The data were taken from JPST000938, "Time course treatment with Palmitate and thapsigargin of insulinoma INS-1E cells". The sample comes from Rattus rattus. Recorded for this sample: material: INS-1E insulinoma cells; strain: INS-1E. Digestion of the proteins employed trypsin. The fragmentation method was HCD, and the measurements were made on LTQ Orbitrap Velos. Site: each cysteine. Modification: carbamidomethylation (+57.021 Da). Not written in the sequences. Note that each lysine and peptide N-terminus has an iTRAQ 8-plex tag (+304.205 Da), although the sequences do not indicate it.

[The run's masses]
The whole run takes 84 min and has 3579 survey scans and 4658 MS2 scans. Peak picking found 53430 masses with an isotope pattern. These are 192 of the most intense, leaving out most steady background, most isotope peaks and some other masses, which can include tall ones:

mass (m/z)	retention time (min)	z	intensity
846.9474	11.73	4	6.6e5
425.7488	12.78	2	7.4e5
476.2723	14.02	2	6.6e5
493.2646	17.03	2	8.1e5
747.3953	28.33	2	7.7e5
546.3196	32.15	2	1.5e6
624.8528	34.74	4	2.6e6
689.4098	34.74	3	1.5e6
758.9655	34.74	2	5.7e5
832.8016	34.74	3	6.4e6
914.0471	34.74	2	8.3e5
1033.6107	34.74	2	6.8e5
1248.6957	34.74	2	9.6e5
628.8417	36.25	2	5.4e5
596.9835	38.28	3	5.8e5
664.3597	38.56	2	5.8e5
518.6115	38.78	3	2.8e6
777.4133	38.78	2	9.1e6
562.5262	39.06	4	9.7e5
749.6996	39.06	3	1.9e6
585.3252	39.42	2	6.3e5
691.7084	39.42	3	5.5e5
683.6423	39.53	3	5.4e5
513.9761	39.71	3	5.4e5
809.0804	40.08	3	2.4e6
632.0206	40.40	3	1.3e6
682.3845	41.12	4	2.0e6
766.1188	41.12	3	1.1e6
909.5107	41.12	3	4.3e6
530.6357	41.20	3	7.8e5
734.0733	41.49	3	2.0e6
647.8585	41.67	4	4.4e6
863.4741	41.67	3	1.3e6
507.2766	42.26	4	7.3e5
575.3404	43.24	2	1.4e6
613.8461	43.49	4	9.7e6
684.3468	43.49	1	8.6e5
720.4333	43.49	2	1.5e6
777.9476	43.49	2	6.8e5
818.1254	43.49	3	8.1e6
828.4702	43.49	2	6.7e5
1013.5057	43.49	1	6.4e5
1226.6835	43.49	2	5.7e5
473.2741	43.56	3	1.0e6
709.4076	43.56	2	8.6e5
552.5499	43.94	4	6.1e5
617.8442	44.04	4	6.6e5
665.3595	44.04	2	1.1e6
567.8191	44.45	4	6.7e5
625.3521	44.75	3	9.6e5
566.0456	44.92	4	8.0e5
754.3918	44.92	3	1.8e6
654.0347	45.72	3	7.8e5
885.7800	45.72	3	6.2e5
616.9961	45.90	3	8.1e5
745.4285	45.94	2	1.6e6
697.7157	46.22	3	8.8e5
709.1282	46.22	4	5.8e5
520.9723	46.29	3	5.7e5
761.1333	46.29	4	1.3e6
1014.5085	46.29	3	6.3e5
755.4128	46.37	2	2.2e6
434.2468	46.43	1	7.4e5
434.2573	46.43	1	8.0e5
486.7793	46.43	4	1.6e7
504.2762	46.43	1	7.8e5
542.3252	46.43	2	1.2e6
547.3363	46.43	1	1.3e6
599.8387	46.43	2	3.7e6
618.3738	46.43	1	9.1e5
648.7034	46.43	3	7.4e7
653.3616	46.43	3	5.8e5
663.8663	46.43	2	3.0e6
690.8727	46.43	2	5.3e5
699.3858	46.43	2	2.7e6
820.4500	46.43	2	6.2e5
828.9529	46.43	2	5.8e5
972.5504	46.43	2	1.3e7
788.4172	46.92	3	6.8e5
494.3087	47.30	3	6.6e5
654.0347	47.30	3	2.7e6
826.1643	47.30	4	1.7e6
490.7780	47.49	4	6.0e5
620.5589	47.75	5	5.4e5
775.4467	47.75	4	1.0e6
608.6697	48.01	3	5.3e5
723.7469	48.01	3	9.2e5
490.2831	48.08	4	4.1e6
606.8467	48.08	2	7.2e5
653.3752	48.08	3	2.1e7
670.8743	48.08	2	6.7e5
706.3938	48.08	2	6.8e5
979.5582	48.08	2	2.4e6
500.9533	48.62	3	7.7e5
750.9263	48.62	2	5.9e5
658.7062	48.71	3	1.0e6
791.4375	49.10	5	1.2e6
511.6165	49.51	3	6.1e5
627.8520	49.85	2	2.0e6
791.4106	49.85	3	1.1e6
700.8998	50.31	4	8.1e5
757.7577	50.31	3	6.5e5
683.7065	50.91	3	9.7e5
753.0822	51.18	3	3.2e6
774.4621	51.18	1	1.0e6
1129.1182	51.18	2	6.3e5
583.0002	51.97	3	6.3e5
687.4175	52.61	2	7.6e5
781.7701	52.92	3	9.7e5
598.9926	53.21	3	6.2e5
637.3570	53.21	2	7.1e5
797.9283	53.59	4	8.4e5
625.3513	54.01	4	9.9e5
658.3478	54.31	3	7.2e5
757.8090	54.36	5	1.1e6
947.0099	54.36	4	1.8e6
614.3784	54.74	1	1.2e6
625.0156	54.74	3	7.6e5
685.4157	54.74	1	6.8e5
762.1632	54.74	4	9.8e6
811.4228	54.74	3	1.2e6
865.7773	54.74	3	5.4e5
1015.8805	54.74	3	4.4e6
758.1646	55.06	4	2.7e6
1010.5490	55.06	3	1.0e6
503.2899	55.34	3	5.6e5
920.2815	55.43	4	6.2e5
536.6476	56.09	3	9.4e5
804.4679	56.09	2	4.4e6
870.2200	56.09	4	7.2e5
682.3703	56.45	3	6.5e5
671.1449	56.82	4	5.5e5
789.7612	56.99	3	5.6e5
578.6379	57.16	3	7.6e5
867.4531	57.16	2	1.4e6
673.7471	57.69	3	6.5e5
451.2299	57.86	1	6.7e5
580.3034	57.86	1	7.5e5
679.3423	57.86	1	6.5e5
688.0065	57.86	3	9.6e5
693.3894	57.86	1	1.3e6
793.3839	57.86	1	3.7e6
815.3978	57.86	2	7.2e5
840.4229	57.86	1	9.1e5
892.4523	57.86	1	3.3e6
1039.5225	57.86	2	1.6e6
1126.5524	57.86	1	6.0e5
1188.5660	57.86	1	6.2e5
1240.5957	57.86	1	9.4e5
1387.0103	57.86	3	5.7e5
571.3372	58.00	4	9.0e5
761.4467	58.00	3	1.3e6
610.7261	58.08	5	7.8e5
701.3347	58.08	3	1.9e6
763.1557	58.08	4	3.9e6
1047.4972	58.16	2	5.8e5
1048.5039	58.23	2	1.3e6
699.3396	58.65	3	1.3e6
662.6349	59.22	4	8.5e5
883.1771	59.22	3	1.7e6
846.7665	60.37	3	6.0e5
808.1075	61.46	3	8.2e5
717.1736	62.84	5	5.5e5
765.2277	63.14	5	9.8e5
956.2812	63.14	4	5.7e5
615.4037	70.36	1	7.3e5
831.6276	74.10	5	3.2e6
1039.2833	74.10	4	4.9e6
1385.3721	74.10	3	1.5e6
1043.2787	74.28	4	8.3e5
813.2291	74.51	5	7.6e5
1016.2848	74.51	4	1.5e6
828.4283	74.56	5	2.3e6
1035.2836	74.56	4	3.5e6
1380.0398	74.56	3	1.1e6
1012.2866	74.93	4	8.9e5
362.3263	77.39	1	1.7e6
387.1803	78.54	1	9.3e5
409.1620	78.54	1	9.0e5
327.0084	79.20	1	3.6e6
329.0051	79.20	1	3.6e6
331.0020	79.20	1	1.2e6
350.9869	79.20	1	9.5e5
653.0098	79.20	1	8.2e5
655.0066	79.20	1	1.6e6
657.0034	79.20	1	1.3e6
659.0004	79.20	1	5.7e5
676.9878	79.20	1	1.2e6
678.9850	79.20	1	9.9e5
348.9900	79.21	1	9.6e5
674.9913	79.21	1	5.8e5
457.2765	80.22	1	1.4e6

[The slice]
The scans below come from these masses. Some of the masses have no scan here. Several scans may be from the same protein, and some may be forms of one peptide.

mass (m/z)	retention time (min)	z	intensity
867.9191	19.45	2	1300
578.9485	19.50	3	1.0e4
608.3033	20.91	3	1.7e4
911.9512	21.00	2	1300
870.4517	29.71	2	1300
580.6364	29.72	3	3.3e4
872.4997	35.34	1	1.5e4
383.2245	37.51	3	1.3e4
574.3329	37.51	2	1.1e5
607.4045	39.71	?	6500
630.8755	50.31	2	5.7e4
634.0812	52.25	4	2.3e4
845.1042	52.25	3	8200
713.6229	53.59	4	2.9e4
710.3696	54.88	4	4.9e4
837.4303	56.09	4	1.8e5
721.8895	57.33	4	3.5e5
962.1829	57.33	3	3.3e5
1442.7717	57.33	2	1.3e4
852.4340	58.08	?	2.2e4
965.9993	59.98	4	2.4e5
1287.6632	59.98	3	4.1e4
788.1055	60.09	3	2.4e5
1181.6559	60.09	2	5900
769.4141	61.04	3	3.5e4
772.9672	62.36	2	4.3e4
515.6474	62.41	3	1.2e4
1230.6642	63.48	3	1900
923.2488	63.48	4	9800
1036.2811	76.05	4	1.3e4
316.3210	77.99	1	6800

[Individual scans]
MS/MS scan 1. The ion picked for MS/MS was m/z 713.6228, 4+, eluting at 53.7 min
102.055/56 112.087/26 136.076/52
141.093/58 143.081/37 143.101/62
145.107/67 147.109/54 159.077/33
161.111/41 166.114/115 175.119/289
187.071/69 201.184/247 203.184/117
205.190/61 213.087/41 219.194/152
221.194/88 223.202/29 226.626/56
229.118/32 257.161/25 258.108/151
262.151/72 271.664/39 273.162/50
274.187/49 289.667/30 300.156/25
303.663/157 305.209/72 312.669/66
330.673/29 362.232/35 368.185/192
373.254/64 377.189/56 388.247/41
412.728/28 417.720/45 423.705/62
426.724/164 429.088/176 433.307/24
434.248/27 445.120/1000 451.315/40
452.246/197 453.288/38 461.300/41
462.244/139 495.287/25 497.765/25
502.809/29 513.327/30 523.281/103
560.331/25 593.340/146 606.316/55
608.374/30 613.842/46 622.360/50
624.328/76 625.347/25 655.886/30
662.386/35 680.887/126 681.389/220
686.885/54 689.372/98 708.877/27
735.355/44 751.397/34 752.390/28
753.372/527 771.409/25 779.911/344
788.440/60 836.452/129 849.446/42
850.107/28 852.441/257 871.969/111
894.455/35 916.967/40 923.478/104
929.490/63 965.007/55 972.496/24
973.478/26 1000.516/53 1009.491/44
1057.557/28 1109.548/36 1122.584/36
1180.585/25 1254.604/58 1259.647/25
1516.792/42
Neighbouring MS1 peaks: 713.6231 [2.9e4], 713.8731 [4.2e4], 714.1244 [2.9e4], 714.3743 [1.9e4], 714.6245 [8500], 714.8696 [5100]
Rank 1: M(+15.99)ATEVAADALGEEW(+31.99)KGYVVR
Reliability: fairly high
Runners-up: none in contention
Protein: Small ribosomal subunit protein eS6 (Rps6, P62755, Rattus norvegicus)
Annotated peaks:
102.055 imm E
112.087 imm R-17
136.076 imm Y
175.119 y1
257.161 y2-17
258.108 int. AAD
274.187 y2
300.156 int. EVA
305.209 whole tag
373.254 y3
452.246 b1
495.287 a2
513.327 y6^2
523.281 b2
560.331 b3-64
593.340 y5
606.316 b3-18
613.842 y7-17^2
622.360 y7^2
624.328 b3
686.885 y8^2
689.372 b4-64
735.355 b4-18
751.397 y9^2
753.372 b4
771.409 y10-17^2
779.911 y10^2
788.440 b5-64
836.452 y11^2
852.441 b5
871.969 y12^2
923.478 b6
929.490 y13^2
965.007 y14^2
1000.516 y15^2
1109.548 b8
1180.585 b9

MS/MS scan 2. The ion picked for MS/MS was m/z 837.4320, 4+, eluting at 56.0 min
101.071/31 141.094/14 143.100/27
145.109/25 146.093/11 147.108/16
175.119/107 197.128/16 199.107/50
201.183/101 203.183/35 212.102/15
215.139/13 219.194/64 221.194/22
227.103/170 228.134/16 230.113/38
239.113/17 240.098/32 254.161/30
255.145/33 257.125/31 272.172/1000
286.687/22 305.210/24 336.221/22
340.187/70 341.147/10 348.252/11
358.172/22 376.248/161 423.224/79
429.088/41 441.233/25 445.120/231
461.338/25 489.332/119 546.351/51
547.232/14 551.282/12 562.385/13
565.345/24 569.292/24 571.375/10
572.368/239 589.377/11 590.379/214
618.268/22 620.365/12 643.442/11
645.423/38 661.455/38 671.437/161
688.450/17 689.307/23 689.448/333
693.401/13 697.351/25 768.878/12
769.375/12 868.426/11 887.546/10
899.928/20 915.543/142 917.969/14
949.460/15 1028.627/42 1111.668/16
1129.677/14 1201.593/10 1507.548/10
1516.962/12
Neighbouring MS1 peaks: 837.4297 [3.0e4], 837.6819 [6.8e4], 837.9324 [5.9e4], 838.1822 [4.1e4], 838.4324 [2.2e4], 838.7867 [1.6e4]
Rank 1: ALTVPELTQQVFDAKNMM(+31.99)AACDPR
Reliability: very low
Runners-up: ALTVPELTQQVFDAKNM(+31.99)MAACDPR - very low; ALTVPELTQQMFDAKNMMAACDPR - very low
Protein: Tubulin beta-5 chain (Tubb5, P69897, Rattus norvegicus), if the peptide is right
Annotated peaks (first sequence):
101.071 imm Q
175.119 y1
197.128 int. VP
199.107 int. PE-28
212.102 int. TQ-18
215.139 int. LT
227.103 int. PE
228.134 int. QV
230.113 int. TQ
254.161 y2-18
255.145 y2-17
257.125 int. QQ
272.172 y2
305.210 whole tag
340.187 int. PEL
348.252 a1
358.172 int. TQQ
376.248 b1
441.233 int. PELT
461.338 a2
489.332 b2
547.232 y4
562.385 a3
569.292 int. PELTQ
572.368 b3-18
590.379 b3
618.268 y5
661.455 a4
671.437 b4-18
689.307 y6
689.448 b4
697.351 int. PELTQQ
887.546 a6
915.543 b6
1028.627 b7
1111.668 b8-18
1129.677 b8

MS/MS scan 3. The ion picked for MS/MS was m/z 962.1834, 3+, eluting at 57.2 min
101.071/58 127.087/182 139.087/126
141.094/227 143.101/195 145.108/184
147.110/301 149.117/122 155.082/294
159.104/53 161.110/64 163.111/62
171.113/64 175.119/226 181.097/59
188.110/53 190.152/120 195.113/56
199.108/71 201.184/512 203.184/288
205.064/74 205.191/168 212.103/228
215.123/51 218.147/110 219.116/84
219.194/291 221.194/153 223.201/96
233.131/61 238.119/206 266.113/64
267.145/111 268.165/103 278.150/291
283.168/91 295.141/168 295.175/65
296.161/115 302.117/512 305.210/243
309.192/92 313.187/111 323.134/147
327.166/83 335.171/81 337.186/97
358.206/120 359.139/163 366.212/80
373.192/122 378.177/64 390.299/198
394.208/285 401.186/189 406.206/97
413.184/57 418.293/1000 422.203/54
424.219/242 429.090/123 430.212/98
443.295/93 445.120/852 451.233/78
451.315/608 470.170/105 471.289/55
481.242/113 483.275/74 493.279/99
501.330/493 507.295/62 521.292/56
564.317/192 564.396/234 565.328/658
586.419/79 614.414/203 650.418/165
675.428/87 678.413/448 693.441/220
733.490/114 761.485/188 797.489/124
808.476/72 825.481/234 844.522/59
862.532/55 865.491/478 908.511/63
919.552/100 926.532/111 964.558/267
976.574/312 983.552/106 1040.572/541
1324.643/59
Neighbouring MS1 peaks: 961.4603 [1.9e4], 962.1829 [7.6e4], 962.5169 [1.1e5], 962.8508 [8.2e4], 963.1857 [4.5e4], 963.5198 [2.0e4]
Rank 1: IM(+15.99)LFTGGPPTQGPGM(+15.99)VVGDELK
Reliability: high
Runners-up: none in contention
Protein: Protein transport protein SEC23 (Sec23b, A0A8I5ZKS5, Rattus norvegicus)
Annotated peaks:
101.071 imm Q
212.103 int. GGP
278.150 int. PPT-18
296.161 int. PPT
302.117 int. PGM(+15.99)
305.210 whole tag
327.166 int. PTQ
359.139 int. GPGM(+15.99)
390.299 a1
401.186 int. PGM(+15.99)V
418.293 b1
424.219 int. PPTQ
451.315 y1
481.242 int. PPTQG
501.330 b2-64
564.396 y2
565.328 b2
614.414 b3-64
650.418 a3
675.428 y3-18
678.413 b3
693.441 y3
761.485 b4-64
797.489 a4
808.476 y4
825.481 b4
862.532 b5-64
865.491 y5
908.511 b5-18
919.552 b6-64
926.532 b5
964.558 y6
976.574 b7-64
983.552 b6
1040.572 b7

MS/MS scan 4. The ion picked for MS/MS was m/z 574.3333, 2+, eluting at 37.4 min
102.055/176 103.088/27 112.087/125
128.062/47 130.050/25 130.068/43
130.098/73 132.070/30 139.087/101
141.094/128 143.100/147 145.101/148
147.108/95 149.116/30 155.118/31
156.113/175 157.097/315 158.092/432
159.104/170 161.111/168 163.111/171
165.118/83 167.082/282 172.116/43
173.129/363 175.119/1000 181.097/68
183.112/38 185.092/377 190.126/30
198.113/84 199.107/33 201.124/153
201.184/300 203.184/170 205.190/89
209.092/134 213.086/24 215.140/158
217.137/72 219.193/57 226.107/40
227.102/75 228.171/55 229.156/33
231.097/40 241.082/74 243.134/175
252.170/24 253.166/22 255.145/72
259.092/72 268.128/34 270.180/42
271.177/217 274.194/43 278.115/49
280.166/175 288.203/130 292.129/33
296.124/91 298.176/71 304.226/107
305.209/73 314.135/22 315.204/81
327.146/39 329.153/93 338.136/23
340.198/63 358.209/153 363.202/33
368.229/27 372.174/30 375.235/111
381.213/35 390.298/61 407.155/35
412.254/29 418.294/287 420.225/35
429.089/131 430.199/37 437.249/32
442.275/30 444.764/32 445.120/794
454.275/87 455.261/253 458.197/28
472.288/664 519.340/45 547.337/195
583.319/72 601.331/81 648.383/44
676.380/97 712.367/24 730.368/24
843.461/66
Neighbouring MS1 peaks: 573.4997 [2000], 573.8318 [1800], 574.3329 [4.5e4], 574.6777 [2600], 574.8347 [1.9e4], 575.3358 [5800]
Rank 1: LEEPSLR
Reliability: high
Runners-up: none in contention
Protein: Dynamin-1-like protein (Dnm1l, O35303, Rattus norvegicus)
Annotated peaks:
102.055 imm E
112.087 imm R-17
158.092 y1-17
175.119 y1
271.177 y2-17
280.166 int. PSL-18
288.203 y2
296.124 int. EPS-18
298.176 int. PSL
305.209 whole tag
314.135 int. EPS
358.209 y3-17
375.235 y3
390.298 a1
418.294 b1
454.275 y4-18
455.261 y4-17
472.288 y4
519.340 a2
547.337 b2
583.319 y5-18
601.331 y5
648.383 a3
676.380 b3
712.367 y6-18
730.368 y6

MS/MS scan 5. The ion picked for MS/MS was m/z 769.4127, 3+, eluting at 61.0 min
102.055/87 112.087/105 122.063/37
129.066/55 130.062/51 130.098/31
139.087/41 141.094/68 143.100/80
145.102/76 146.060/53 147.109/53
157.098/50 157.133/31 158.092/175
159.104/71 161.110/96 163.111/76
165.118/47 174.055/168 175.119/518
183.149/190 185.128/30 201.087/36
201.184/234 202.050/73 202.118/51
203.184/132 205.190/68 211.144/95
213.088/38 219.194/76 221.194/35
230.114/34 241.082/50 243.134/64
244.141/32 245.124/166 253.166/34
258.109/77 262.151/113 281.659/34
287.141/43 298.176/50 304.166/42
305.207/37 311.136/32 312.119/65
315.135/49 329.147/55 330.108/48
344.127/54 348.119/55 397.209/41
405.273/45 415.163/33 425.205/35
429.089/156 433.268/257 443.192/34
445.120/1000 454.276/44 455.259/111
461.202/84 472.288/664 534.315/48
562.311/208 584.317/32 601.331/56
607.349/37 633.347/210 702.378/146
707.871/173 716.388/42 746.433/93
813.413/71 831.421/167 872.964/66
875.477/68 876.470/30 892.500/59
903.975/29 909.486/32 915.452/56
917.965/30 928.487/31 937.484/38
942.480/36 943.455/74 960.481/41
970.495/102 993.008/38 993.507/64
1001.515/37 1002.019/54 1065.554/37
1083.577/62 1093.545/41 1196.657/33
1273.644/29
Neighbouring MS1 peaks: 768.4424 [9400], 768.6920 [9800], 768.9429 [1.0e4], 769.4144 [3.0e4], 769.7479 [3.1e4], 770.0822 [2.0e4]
Rank 1: QEALEW(+31.99)LLRETEPISR
Reliability: fairly high
Runners-up: none in contention
Protein: Xaa-Pro aminopeptidase 1 (Xpnpep1, O54975, Rattus norvegicus)
Annotated peaks:
102.055 imm E
112.087 imm R-17
157.133 int. AL-28
158.092 y1-17
175.119 y1
183.149 int. PI-28
185.128 int. AL
201.087 int. EA
211.144 int. PI
243.134 int. LE
244.141 y2-18
245.124 y2-17
262.151 y2
298.176 int. PIS
305.207 whole tag
330.108 int. EW(+31.99)-18
348.119 int. EW(+31.99)
405.273 a1
433.268 b1
443.192 int. LEW(+31.99)-18
454.276 y4-18
455.259 y4-17
461.202 int. LEW(+31.99)
472.288 y4
534.315 a2
562.311 b2
601.331 y5
607.349 y10^2
633.347 b3
702.378 y6
707.871 y11-17^2
716.388 y11^2
746.433 b4
813.413 y7-18
831.421 y7
872.964 y14^2
875.477 b5
876.470 b5 isotope
928.487 y15-18^2
937.484 y15^2
970.495 y8-17
1065.554 a6
1083.577 y9-17
1093.545 b6
1196.657 y10-17

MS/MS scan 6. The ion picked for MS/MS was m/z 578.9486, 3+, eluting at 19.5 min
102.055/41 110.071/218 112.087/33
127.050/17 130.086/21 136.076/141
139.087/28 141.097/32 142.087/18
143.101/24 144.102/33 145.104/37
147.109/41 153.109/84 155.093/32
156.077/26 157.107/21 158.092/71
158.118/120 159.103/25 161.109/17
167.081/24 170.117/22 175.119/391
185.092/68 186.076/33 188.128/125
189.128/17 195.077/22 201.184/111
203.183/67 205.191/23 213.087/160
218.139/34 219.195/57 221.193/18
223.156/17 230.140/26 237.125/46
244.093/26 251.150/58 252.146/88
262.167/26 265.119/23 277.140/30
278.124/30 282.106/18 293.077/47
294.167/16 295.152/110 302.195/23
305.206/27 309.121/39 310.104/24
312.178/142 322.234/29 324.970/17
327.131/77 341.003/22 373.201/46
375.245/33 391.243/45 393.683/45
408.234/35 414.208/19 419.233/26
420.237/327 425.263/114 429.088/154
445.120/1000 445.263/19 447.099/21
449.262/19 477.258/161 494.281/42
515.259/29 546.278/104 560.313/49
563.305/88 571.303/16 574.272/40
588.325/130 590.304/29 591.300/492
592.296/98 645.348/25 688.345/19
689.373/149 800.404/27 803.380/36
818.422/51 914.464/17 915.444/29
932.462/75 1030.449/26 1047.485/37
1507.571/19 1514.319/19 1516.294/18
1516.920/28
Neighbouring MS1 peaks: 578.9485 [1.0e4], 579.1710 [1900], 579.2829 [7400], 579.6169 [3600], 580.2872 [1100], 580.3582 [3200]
Rank 1: DGNPDNETYLHR
Reliability: high
Runners-up: none in contention
Protein: RNA helicase (Ddx19b, A0A8I6GAE6, Rattus norvegicus)
Annotated peaks:
102.055 imm E
110.071 imm H
112.087 imm R-17
136.076 imm Y
157.107 y1-18
158.092 y1-17
175.119 y1
185.092 int. PD-28
213.087 int. PD
223.156 int. LH-28
237.125 int. TY-28
244.093 int. NE
251.150 int. LH
265.119 int. TY
294.167 y2-18
295.152 y2-17
312.178 y2
327.131 int. NPD
408.234 y3-17
414.208 int. YLH
420.237 b1
425.263 y3
449.262 a2
477.258 b2
515.259 int. TYLH
563.305 a3
571.303 y4-17
574.272 b3-17
588.325 y4
591.300 b3
592.296 b3 isotope
688.345 b4
689.373 y5
800.404 y6-18
803.380 b5
818.422 y6
914.464 y7-18
915.444 y7-17
932.462 y7
1030.449 y8-17
1047.485 y8

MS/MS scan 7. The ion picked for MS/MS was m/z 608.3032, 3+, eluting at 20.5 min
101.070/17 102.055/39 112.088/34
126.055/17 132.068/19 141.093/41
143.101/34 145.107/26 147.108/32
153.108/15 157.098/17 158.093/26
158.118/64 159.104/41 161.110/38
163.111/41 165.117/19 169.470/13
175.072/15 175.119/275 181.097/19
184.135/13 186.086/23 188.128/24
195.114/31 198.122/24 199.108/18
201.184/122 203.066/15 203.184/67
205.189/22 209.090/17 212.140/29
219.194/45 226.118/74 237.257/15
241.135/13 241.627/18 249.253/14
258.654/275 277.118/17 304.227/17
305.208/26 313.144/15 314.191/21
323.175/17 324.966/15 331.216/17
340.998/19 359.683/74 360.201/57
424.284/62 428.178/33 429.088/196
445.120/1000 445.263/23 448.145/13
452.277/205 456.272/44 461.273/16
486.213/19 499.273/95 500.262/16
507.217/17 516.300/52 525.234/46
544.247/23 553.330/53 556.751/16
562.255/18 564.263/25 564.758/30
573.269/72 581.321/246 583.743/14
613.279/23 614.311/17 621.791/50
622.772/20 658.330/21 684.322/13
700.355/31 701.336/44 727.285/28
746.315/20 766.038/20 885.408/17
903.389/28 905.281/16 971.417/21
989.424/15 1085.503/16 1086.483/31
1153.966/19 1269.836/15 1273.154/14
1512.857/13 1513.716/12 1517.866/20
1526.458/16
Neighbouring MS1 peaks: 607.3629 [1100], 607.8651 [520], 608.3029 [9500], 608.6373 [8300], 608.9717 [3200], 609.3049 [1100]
Rank 1: FEPPQSDSDGQRR
Reliability: high
Runners-up: none in contention
Protein: U2 snRNP-associated SURP motif-containing protein (U2surp, A0A8I5ZXP5, Rattus norvegicus)
Annotated peaks:
101.070 imm Q
102.055 imm E
112.088 imm R-17
158.093 y1-17
175.119 y1
258.654 y4^2
305.208 whole tag
314.191 y2-17
323.175 int. PPQ
331.216 y2
359.683 y6^2
424.284 a1
428.178 int. PQSD
452.277 b1
499.273 y4-17
516.300 y4
525.234 int. PPQSD
553.330 a2
564.263 y10-18^2
564.758 y10-17^2
573.269 y10^2
581.321 b2
613.279 y11-17^2
621.791 y11^2
700.355 y6-18
701.336 y6-17
903.389 y8-17

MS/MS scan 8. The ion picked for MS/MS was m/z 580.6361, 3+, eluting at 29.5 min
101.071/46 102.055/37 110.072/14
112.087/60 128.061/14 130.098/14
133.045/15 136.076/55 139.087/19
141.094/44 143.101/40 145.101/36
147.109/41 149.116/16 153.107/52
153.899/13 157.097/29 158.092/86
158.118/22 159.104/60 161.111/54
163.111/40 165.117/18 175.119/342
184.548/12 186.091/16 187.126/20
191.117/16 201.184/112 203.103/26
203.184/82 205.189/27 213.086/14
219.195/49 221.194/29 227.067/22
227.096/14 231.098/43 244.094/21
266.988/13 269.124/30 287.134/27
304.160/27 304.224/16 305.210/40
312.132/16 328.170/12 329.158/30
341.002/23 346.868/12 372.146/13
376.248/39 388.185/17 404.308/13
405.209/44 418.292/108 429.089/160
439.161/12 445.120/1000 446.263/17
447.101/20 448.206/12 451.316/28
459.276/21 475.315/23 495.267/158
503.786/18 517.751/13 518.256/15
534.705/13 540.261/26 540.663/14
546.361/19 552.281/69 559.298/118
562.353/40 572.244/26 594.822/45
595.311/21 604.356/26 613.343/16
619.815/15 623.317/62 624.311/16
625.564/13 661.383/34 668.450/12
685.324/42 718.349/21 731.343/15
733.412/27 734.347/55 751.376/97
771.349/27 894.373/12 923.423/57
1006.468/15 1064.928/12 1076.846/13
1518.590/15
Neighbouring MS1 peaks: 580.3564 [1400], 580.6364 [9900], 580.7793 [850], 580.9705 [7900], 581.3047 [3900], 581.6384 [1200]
Rank 1: IQDRGDQAFTER
Reliability: high
Runners-up: none in contention
Protein: non-specific serine/threonine protein kinase (Mapkapk2, Q80ZF4, Rattus norvegicus)
Annotated peaks:
101.071 imm Q
102.055 imm E
112.087 imm R-17
158.092 y1-17
175.119 y1
203.103 y3^2
287.134 y2-17
304.160 y2
305.210 whole tag
329.158 int. DRG
372.146 int. GDQA
388.185 y3-17
405.209 y3
418.292 b1
495.267 b6^2
540.261 y9^2
546.361 b2
552.281 y4
559.298 b7^2
594.822 b8^2
623.317 y5
624.311 y5 isotope
661.383 b3
734.347 y6-17
751.376 y6
923.423 y8

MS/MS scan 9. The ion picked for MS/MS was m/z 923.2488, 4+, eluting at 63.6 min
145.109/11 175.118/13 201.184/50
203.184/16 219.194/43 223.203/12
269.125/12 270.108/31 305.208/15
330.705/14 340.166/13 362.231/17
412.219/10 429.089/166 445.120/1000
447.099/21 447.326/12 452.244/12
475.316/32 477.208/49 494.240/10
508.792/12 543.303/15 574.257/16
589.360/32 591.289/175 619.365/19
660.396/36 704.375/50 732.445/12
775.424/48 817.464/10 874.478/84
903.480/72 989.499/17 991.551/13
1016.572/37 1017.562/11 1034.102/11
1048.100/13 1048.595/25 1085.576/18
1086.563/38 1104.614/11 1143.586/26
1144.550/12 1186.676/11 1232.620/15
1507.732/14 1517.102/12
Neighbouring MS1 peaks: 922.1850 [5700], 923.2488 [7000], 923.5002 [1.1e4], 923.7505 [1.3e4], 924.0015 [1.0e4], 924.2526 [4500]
Rank 1: GLNADQLSM(+15.99)LGEKLLGPNAGPDGLIPW(+31.99)TR
Reliability: fairly high
Runners-up: none in contention
Protein: Signal transducer and activator of transcription 1 (Stat1, A0A0G2JX93, Rattus norvegicus)
Annotated peaks:
175.118 y1
269.125 int. GPN
270.108 int. GPD
305.208 whole tag
340.166 int. GPNA
362.231 b1
447.326 a2
475.316 b2
477.208 y3-17
494.240 y3
574.257 y4-17
589.360 b3
591.289 y4
619.365 int. GEK
660.396 b4
704.375 y5
775.424 b5
817.464 y6
874.478 y7
903.480 b6
989.499 y8
991.551 b13^2
1016.572 b7
1017.562 b7 isotope
1048.100 b14^2
1048.595 b14^2 isotope
1085.576 b8-18
1086.563 y9
1104.614 b15^2
1143.586 y10
1232.620 b9-18

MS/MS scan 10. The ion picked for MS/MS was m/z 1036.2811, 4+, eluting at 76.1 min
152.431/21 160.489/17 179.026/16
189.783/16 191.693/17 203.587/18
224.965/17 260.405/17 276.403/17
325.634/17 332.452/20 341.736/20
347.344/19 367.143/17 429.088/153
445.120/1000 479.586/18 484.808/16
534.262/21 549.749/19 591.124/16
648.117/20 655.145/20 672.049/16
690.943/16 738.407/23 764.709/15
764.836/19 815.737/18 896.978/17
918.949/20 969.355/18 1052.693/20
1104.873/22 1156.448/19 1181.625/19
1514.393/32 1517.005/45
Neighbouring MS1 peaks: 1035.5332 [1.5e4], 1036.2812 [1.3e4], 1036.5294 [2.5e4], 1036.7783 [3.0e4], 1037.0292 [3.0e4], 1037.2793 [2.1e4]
Rank 1: unknown

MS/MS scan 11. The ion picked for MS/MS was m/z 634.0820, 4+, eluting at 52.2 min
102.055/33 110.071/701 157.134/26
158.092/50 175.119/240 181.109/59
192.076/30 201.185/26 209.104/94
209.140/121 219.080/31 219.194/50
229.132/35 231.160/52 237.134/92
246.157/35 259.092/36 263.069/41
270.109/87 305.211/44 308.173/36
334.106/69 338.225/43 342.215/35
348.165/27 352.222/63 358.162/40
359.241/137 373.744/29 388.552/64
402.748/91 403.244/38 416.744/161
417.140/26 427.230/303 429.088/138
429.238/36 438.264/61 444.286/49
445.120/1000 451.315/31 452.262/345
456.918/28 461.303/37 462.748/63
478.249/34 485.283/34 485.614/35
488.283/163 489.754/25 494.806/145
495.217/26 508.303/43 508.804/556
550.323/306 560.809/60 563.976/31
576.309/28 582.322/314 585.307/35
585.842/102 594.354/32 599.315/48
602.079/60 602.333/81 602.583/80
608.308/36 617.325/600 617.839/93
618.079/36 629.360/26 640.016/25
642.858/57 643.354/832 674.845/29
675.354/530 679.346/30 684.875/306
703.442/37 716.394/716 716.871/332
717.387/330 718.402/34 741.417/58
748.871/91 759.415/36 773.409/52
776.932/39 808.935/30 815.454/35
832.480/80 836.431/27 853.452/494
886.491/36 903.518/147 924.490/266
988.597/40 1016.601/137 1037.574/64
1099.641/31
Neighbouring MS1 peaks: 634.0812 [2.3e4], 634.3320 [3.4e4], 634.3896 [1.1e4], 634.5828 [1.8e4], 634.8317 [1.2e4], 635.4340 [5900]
Rank 1: RLEEALM(+15.99)ADM(+15.99)LAHVEELAR
Reliability: high
Runners-up: none in contention
Protein: Methyl-CpG binding domain protein 3 (Mbd3, F7EY92, Rattus norvegicus)
Annotated peaks:
102.055 imm E
110.071 imm H
158.092 y1-17
175.119 y1
181.109 int. AH-28
209.104 int. AH
209.140 int. HV-28
219.080 int. M(+15.99)A
229.132 y2-17
231.160 b1^2
237.134 int. HV
246.157 y2
259.092 int. EE
263.069 int. DM(+15.99)
305.211 whole tag
308.173 int. AHV
334.106 int. M(+15.99)AD
342.215 y3-17
352.222 b3^2
358.162 int. VEE
359.241 y3
416.744 b4^2
427.230 y7^2
452.262 b5^2
462.748 y8^2
488.283 y4
495.217 int. HVEE
508.804 b6^2
582.322 b7^2
599.315 y5-18
617.325 y5
617.839 b8^2
618.079 prec-64^4
675.354 b9^2
703.442 b3
716.394 y6
717.387 y6 isotope
718.402 y6 2nd isotope
748.871 b10^2
815.454 b4-17
832.480 b4
836.431 y7-17
853.452 y7
886.491 b5-17
903.518 b5
924.490 y8
988.597 a6
1016.601 b6
1037.574 y9
1099.641 b7-64

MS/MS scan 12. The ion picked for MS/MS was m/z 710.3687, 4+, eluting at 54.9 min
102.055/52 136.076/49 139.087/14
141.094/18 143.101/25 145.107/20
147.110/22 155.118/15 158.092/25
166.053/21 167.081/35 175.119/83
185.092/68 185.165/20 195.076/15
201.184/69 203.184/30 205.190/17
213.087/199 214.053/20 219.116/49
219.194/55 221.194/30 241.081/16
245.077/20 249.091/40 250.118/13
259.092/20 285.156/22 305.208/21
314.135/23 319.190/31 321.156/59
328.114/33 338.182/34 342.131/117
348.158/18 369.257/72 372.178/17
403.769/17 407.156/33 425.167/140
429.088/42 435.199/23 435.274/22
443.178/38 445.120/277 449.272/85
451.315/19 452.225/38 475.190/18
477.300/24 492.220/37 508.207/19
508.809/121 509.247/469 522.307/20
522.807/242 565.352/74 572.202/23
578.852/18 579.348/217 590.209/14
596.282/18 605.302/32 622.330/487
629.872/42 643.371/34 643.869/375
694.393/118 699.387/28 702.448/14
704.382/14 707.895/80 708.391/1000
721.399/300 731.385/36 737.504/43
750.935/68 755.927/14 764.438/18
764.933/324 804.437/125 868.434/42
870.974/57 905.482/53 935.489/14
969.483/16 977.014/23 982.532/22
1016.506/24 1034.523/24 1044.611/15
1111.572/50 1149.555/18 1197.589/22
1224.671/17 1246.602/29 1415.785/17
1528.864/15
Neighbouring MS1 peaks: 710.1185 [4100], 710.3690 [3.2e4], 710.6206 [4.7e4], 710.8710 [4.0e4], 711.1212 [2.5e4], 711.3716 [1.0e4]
Rank 1: KCFIEEIPDETM(+15.99)VIGNYR
Reliability: high
Runners-up: none in contention
Protein: Transmembrane emp24 domain-containing protein 9 (Tmed9, Q5I0E7, Rattus norvegicus)
Annotated peaks:
102.055 imm E
136.076 imm Y
158.092 y1-17
175.119 y1
185.092 int. PD-28
213.087 int. PD
241.081 int. EE-18
245.077 int. DE
249.091 int. TM(+15.99)
259.092 int. EE
285.156 int. IGN
305.208 whole tag
321.156 y2-17
338.182 y2
342.131 int. PDE
348.158 int. TM(+15.99)V
369.257 b1^2
372.178 int. IEE
435.199 y3-17
443.178 int. PDET
449.272 b2^2
452.225 y3
492.220 y4-17
509.247 y4
522.807 b3^2
579.348 b4^2
590.209 int. PDETM(+15.99)
605.302 y5-17
622.330 y5
643.869 b5^2
699.387 b6-18^2
708.391 b6^2
721.399 y6
737.504 b1
755.927 b7-18^2
764.933 b7^2
804.437 y7-64
868.434 y7
870.974 b9^2
905.482 y8-64
935.489 b10^2
969.483 y8
977.014 b11-18^2
1034.523 y9-64
1044.611 b3
1149.555 y10-64
1246.602 y11-64
1415.785 b6
1528.864 b7

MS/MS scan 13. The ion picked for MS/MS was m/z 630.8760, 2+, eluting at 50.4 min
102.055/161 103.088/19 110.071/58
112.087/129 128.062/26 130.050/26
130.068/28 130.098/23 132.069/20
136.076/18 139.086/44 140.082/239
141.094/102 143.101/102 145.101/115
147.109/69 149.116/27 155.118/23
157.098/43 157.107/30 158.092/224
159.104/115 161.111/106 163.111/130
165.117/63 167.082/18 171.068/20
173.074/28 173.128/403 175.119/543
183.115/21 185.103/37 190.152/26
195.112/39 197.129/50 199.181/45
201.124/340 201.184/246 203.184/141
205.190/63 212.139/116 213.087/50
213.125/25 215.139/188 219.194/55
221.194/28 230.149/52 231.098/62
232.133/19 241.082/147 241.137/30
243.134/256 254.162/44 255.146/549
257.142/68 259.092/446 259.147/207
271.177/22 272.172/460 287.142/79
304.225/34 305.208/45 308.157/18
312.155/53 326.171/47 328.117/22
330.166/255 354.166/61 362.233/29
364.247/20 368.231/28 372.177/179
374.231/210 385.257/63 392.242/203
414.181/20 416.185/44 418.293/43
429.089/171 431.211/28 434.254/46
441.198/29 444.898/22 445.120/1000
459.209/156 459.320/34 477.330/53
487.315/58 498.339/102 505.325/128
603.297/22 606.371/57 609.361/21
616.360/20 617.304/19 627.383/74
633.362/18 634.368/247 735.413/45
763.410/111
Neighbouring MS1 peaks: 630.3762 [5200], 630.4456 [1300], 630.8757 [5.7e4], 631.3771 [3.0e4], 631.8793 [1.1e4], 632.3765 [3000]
Rank 1: SLEEIIPR
Reliability: high
Runners-up: none in contention
Protein: Utrophin (Utrn, G3V7L1, Rattus norvegicus)
Annotated peaks:
102.055 imm E
112.087 imm R-17
157.107 y1-18
158.092 y1-17
175.119 y1
254.162 y2-18
255.146 y2-17
272.172 y2
305.208 whole tag
354.166 int. LEE-18
364.247 a1
368.231 y3-17
372.177 int. LEE
385.257 y3
392.242 b1
477.330 a2
487.315 b2-18
498.339 y4
505.325 b2
606.371 a3
609.361 y5-18
616.360 b3-18
627.383 y5
634.368 b3
735.413 a4
763.410 b4

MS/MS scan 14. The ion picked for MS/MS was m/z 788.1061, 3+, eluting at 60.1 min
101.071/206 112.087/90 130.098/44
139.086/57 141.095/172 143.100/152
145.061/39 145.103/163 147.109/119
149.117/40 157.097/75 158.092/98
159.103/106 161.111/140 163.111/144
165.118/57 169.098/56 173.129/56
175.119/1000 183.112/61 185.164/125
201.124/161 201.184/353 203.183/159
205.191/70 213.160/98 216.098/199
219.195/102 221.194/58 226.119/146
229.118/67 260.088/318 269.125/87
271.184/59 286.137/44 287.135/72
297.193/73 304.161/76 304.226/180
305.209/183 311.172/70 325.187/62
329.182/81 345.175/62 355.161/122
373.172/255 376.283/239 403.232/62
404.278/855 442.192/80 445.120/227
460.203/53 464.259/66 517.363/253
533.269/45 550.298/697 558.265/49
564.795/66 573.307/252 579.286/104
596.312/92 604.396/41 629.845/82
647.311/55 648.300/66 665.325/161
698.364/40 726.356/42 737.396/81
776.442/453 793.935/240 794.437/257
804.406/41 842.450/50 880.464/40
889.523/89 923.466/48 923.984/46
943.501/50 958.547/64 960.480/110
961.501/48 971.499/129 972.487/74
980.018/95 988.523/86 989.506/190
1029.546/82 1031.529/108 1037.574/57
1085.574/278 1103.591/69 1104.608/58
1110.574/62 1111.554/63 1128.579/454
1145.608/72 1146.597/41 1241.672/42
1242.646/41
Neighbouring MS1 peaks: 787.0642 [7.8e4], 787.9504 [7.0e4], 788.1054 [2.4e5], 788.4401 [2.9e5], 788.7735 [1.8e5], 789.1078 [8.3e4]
Rank 1: VLSGDLSQLPAGVRDFVER
Reliability: high
Runners-up: none in contention
Protein: Phosphoenolpyruvate carboxykinase [GTP], mitochondrial (Pck2, F1LQJ7, Rattus norvegicus)
Annotated peaks:
101.071 imm Q
112.087 imm R-17
145.061 int. SG
157.097 int. GV
158.092 y1-17
169.098 int. PA
173.129 int. LS-28
175.119 y1
183.112 int. LS-18
201.124 int. LS
216.098 int. SQ
226.119 int. PAG
229.118 int. DL
260.088 int. SGD
286.137 int. GDL
287.135 y2-17
304.161 y2
305.209 whole tag
311.172 int. LSQ-18
325.187 int. PAGV
329.182 int. LSQ
373.172 int. LSGD
376.283 a1
403.232 y3
404.278 b1
517.363 b2
533.269 y4-17
550.298 y4
564.795 y10-17^2
573.307 y10^2
596.312 int. PAGVRD
604.396 b3
629.845 y11^2
647.311 y5-18
648.300 y5-17
665.325 y5
737.396 y13^2
776.442 b5
793.935 y14^2
794.437 y14^2 isotope
804.406 y6-17
842.450 y15-18^2
889.523 b6
923.466 y17^2
958.547 b7-18
960.480 y8-17
971.499 y18-17^2
980.018 y18^2
1031.529 y9-17
1085.574 b18-18^2
1104.608 b8
1128.579 y10-17
1145.608 y10
1146.597 y10 isotope
1241.672 y11-17

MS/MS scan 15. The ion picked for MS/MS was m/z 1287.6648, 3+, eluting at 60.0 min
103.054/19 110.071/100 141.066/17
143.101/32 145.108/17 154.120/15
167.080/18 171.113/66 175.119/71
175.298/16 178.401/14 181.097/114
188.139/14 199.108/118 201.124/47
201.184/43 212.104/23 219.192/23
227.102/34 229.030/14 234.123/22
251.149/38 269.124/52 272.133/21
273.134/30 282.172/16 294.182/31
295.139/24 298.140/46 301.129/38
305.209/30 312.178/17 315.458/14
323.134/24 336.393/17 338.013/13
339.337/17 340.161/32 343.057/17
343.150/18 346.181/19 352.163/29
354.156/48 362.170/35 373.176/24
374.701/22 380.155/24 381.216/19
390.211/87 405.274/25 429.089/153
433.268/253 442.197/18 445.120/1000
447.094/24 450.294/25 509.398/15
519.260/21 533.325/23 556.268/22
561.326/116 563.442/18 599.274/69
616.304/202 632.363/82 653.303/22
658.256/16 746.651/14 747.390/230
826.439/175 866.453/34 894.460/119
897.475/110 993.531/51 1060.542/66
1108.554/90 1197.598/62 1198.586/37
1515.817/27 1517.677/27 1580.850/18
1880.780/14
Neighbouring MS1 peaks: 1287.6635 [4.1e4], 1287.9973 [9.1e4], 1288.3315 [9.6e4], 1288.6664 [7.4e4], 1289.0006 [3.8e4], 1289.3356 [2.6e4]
Rank 1: QQADFVDLSFPTISSTGPNGAIIHYAPIPETNR
Reliability: fairly high
Runners-up: none in contention
Protein: Xaa-Pro aminopeptidase 1 (Xpnpep1, O54975, Rattus norvegicus)
Annotated peaks:
110.071 imm H
171.113 int. PT-28
175.119 y1
181.097 int. PT-18
199.108 int. PT
201.124 int. LS
212.104 int. PN
227.102 int. PE
251.149 int. IH
269.124 int. GPN
272.133 y2-17
273.134 int. HY-28
301.129 int. HY
305.209 whole tag
340.161 int. PNGA
346.181 int. FPT
362.170 int. DFV
373.176 y3-17
390.211 y3
405.274 a1
433.268 b1
442.197 int. PETN
561.326 b2
599.274 y5-17
616.304 y5
632.363 b3
747.390 b4
826.439 y7
866.453 a5
894.460 b5
897.475 y8
993.531 b6
1060.542 y9
1108.554 b7
1197.598 y10
1198.586 y10 isotope

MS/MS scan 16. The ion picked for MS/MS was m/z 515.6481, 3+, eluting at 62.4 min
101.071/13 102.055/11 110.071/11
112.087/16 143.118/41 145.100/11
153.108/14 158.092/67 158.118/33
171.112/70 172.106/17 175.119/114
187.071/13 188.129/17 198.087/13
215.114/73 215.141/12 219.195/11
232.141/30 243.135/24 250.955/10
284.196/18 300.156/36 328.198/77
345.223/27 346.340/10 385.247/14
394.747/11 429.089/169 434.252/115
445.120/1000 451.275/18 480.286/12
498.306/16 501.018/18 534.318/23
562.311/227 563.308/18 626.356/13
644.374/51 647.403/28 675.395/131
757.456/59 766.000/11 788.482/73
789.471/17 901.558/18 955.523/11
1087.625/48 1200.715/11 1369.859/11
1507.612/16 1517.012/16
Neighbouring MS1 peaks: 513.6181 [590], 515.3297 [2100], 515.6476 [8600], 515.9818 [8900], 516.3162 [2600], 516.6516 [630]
Rank 1: EQLILEGLLGR
Reliability: high
Runners-up: none in contention
Protein: Protein deacetylase HDAC6 (Hdac6, A0A8I6GM68, Rattus norvegicus)
Annotated peaks:
101.071 imm Q
102.055 imm E
112.087 imm R-17
143.118 int. GL-28
158.092 y1-17
171.112 int. GL
175.119 y1
187.071 int. EG
215.114 y2-17
215.141 int. LE-28
232.141 y2
243.135 int. LE
284.196 int. GLL
300.156 int. LEG
328.198 y3-17
345.223 y3
434.252 b1
498.306 y5-17
534.318 a2
562.311 b2
563.308 b2 isotope
626.356 y6-18
644.374 y6
647.403 a3
675.395 b3
757.456 y7
788.482 b4
901.558 b5
1087.625 b7
1200.715 b8

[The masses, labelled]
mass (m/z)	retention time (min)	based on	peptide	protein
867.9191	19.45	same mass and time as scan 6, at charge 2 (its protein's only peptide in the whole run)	DGNPDNETYLHR	Ddx19b (rests on one peptide)
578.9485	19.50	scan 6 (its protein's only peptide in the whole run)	DGNPDNETYLHR	Ddx19b (rests on one peptide)
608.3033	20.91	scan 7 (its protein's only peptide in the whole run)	FEPPQSDSDGQRR	U2surp (rests on one peptide)
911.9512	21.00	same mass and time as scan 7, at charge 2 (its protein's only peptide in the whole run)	FEPPQSDSDGQRR	U2surp (rests on one peptide)
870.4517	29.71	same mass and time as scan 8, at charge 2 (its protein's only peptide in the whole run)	IQDRGDQAFTER	Mapkapk2 (rests on one peptide)
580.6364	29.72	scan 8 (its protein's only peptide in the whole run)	IQDRGDQAFTER	Mapkapk2 (rests on one peptide)
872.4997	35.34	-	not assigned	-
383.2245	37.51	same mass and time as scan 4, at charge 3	LEEPSLR	Dnm1l
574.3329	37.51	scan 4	LEEPSLR	Dnm1l
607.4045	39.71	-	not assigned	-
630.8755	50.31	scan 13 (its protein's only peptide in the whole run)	SLEEIIPR	Utrn (rests on one peptide)
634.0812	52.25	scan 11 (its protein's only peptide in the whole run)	RLEEALM(+15.99)ADM(+15.99)LAHVEELAR	Mbd3 (rests on one peptide)
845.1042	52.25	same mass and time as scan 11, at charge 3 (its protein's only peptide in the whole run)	RLEEALM(+15.99)ADM(+15.99)LAHVEELAR	Mbd3 (rests on one peptide)
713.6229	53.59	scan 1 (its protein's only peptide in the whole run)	M(+15.99)ATEVAADALGEEW(+31.99)KGYVVR	Rps6 (rests on one peptide)
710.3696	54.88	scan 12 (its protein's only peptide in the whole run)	KCFIEEIPDETM(+15.99)VIGNYR	Tmed9 (rests on one peptide)
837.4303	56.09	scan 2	ALTVPELTQQVFDAKNMM(+31.99)AACDPR (only a guess)	Tubb5, if the peptide is right
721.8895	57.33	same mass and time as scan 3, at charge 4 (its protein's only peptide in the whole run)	IM(+15.99)LFTGGPPTQGPGM(+15.99)VVGDELK	Sec23b (rests on one peptide)
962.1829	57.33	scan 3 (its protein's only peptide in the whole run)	IM(+15.99)LFTGGPPTQGPGM(+15.99)VVGDELK	Sec23b (rests on one peptide)
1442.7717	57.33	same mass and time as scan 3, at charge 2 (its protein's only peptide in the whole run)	IM(+15.99)LFTGGPPTQGPGM(+15.99)VVGDELK	Sec23b (rests on one peptide)
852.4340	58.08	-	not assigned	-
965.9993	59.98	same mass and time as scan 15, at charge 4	QQADFVDLSFPTISSTGPNGAIIHYAPIPETNR	Xpnpep1
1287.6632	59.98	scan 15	QQADFVDLSFPTISSTGPNGAIIHYAPIPETNR	Xpnpep1
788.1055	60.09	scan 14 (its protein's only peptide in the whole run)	VLSGDLSQLPAGVRDFVER	Pck2 (rests on one peptide)
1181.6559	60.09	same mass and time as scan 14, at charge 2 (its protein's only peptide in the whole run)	VLSGDLSQLPAGVRDFVER	Pck2 (rests on one peptide)
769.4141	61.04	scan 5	QEALEW(+31.99)LLRETEPISR	Xpnpep1
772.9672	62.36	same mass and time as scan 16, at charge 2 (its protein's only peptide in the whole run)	EQLILEGLLGR	Hdac6 (rests on one peptide)
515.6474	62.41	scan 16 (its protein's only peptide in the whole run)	EQLILEGLLGR	Hdac6 (rests on one peptide)
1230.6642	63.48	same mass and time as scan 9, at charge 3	GLNADQLSM(+15.99)LGEKLLGPNAGPDGLIPW(+31.99)TR	Stat1
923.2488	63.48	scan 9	GLNADQLSM(+15.99)LGEKLLGPNAGPDGLIPW(+31.99)TR	Stat1
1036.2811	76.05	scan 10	not assigned	-
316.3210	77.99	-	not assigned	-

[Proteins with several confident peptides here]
- Scans 5 and 15: 2 peptides of Xaa-Pro aminopeptidase 1 (Xpnpep1, O54975, Rattus norvegicus). These scans cover residues 372-404 and 606-621 of its 623 residues.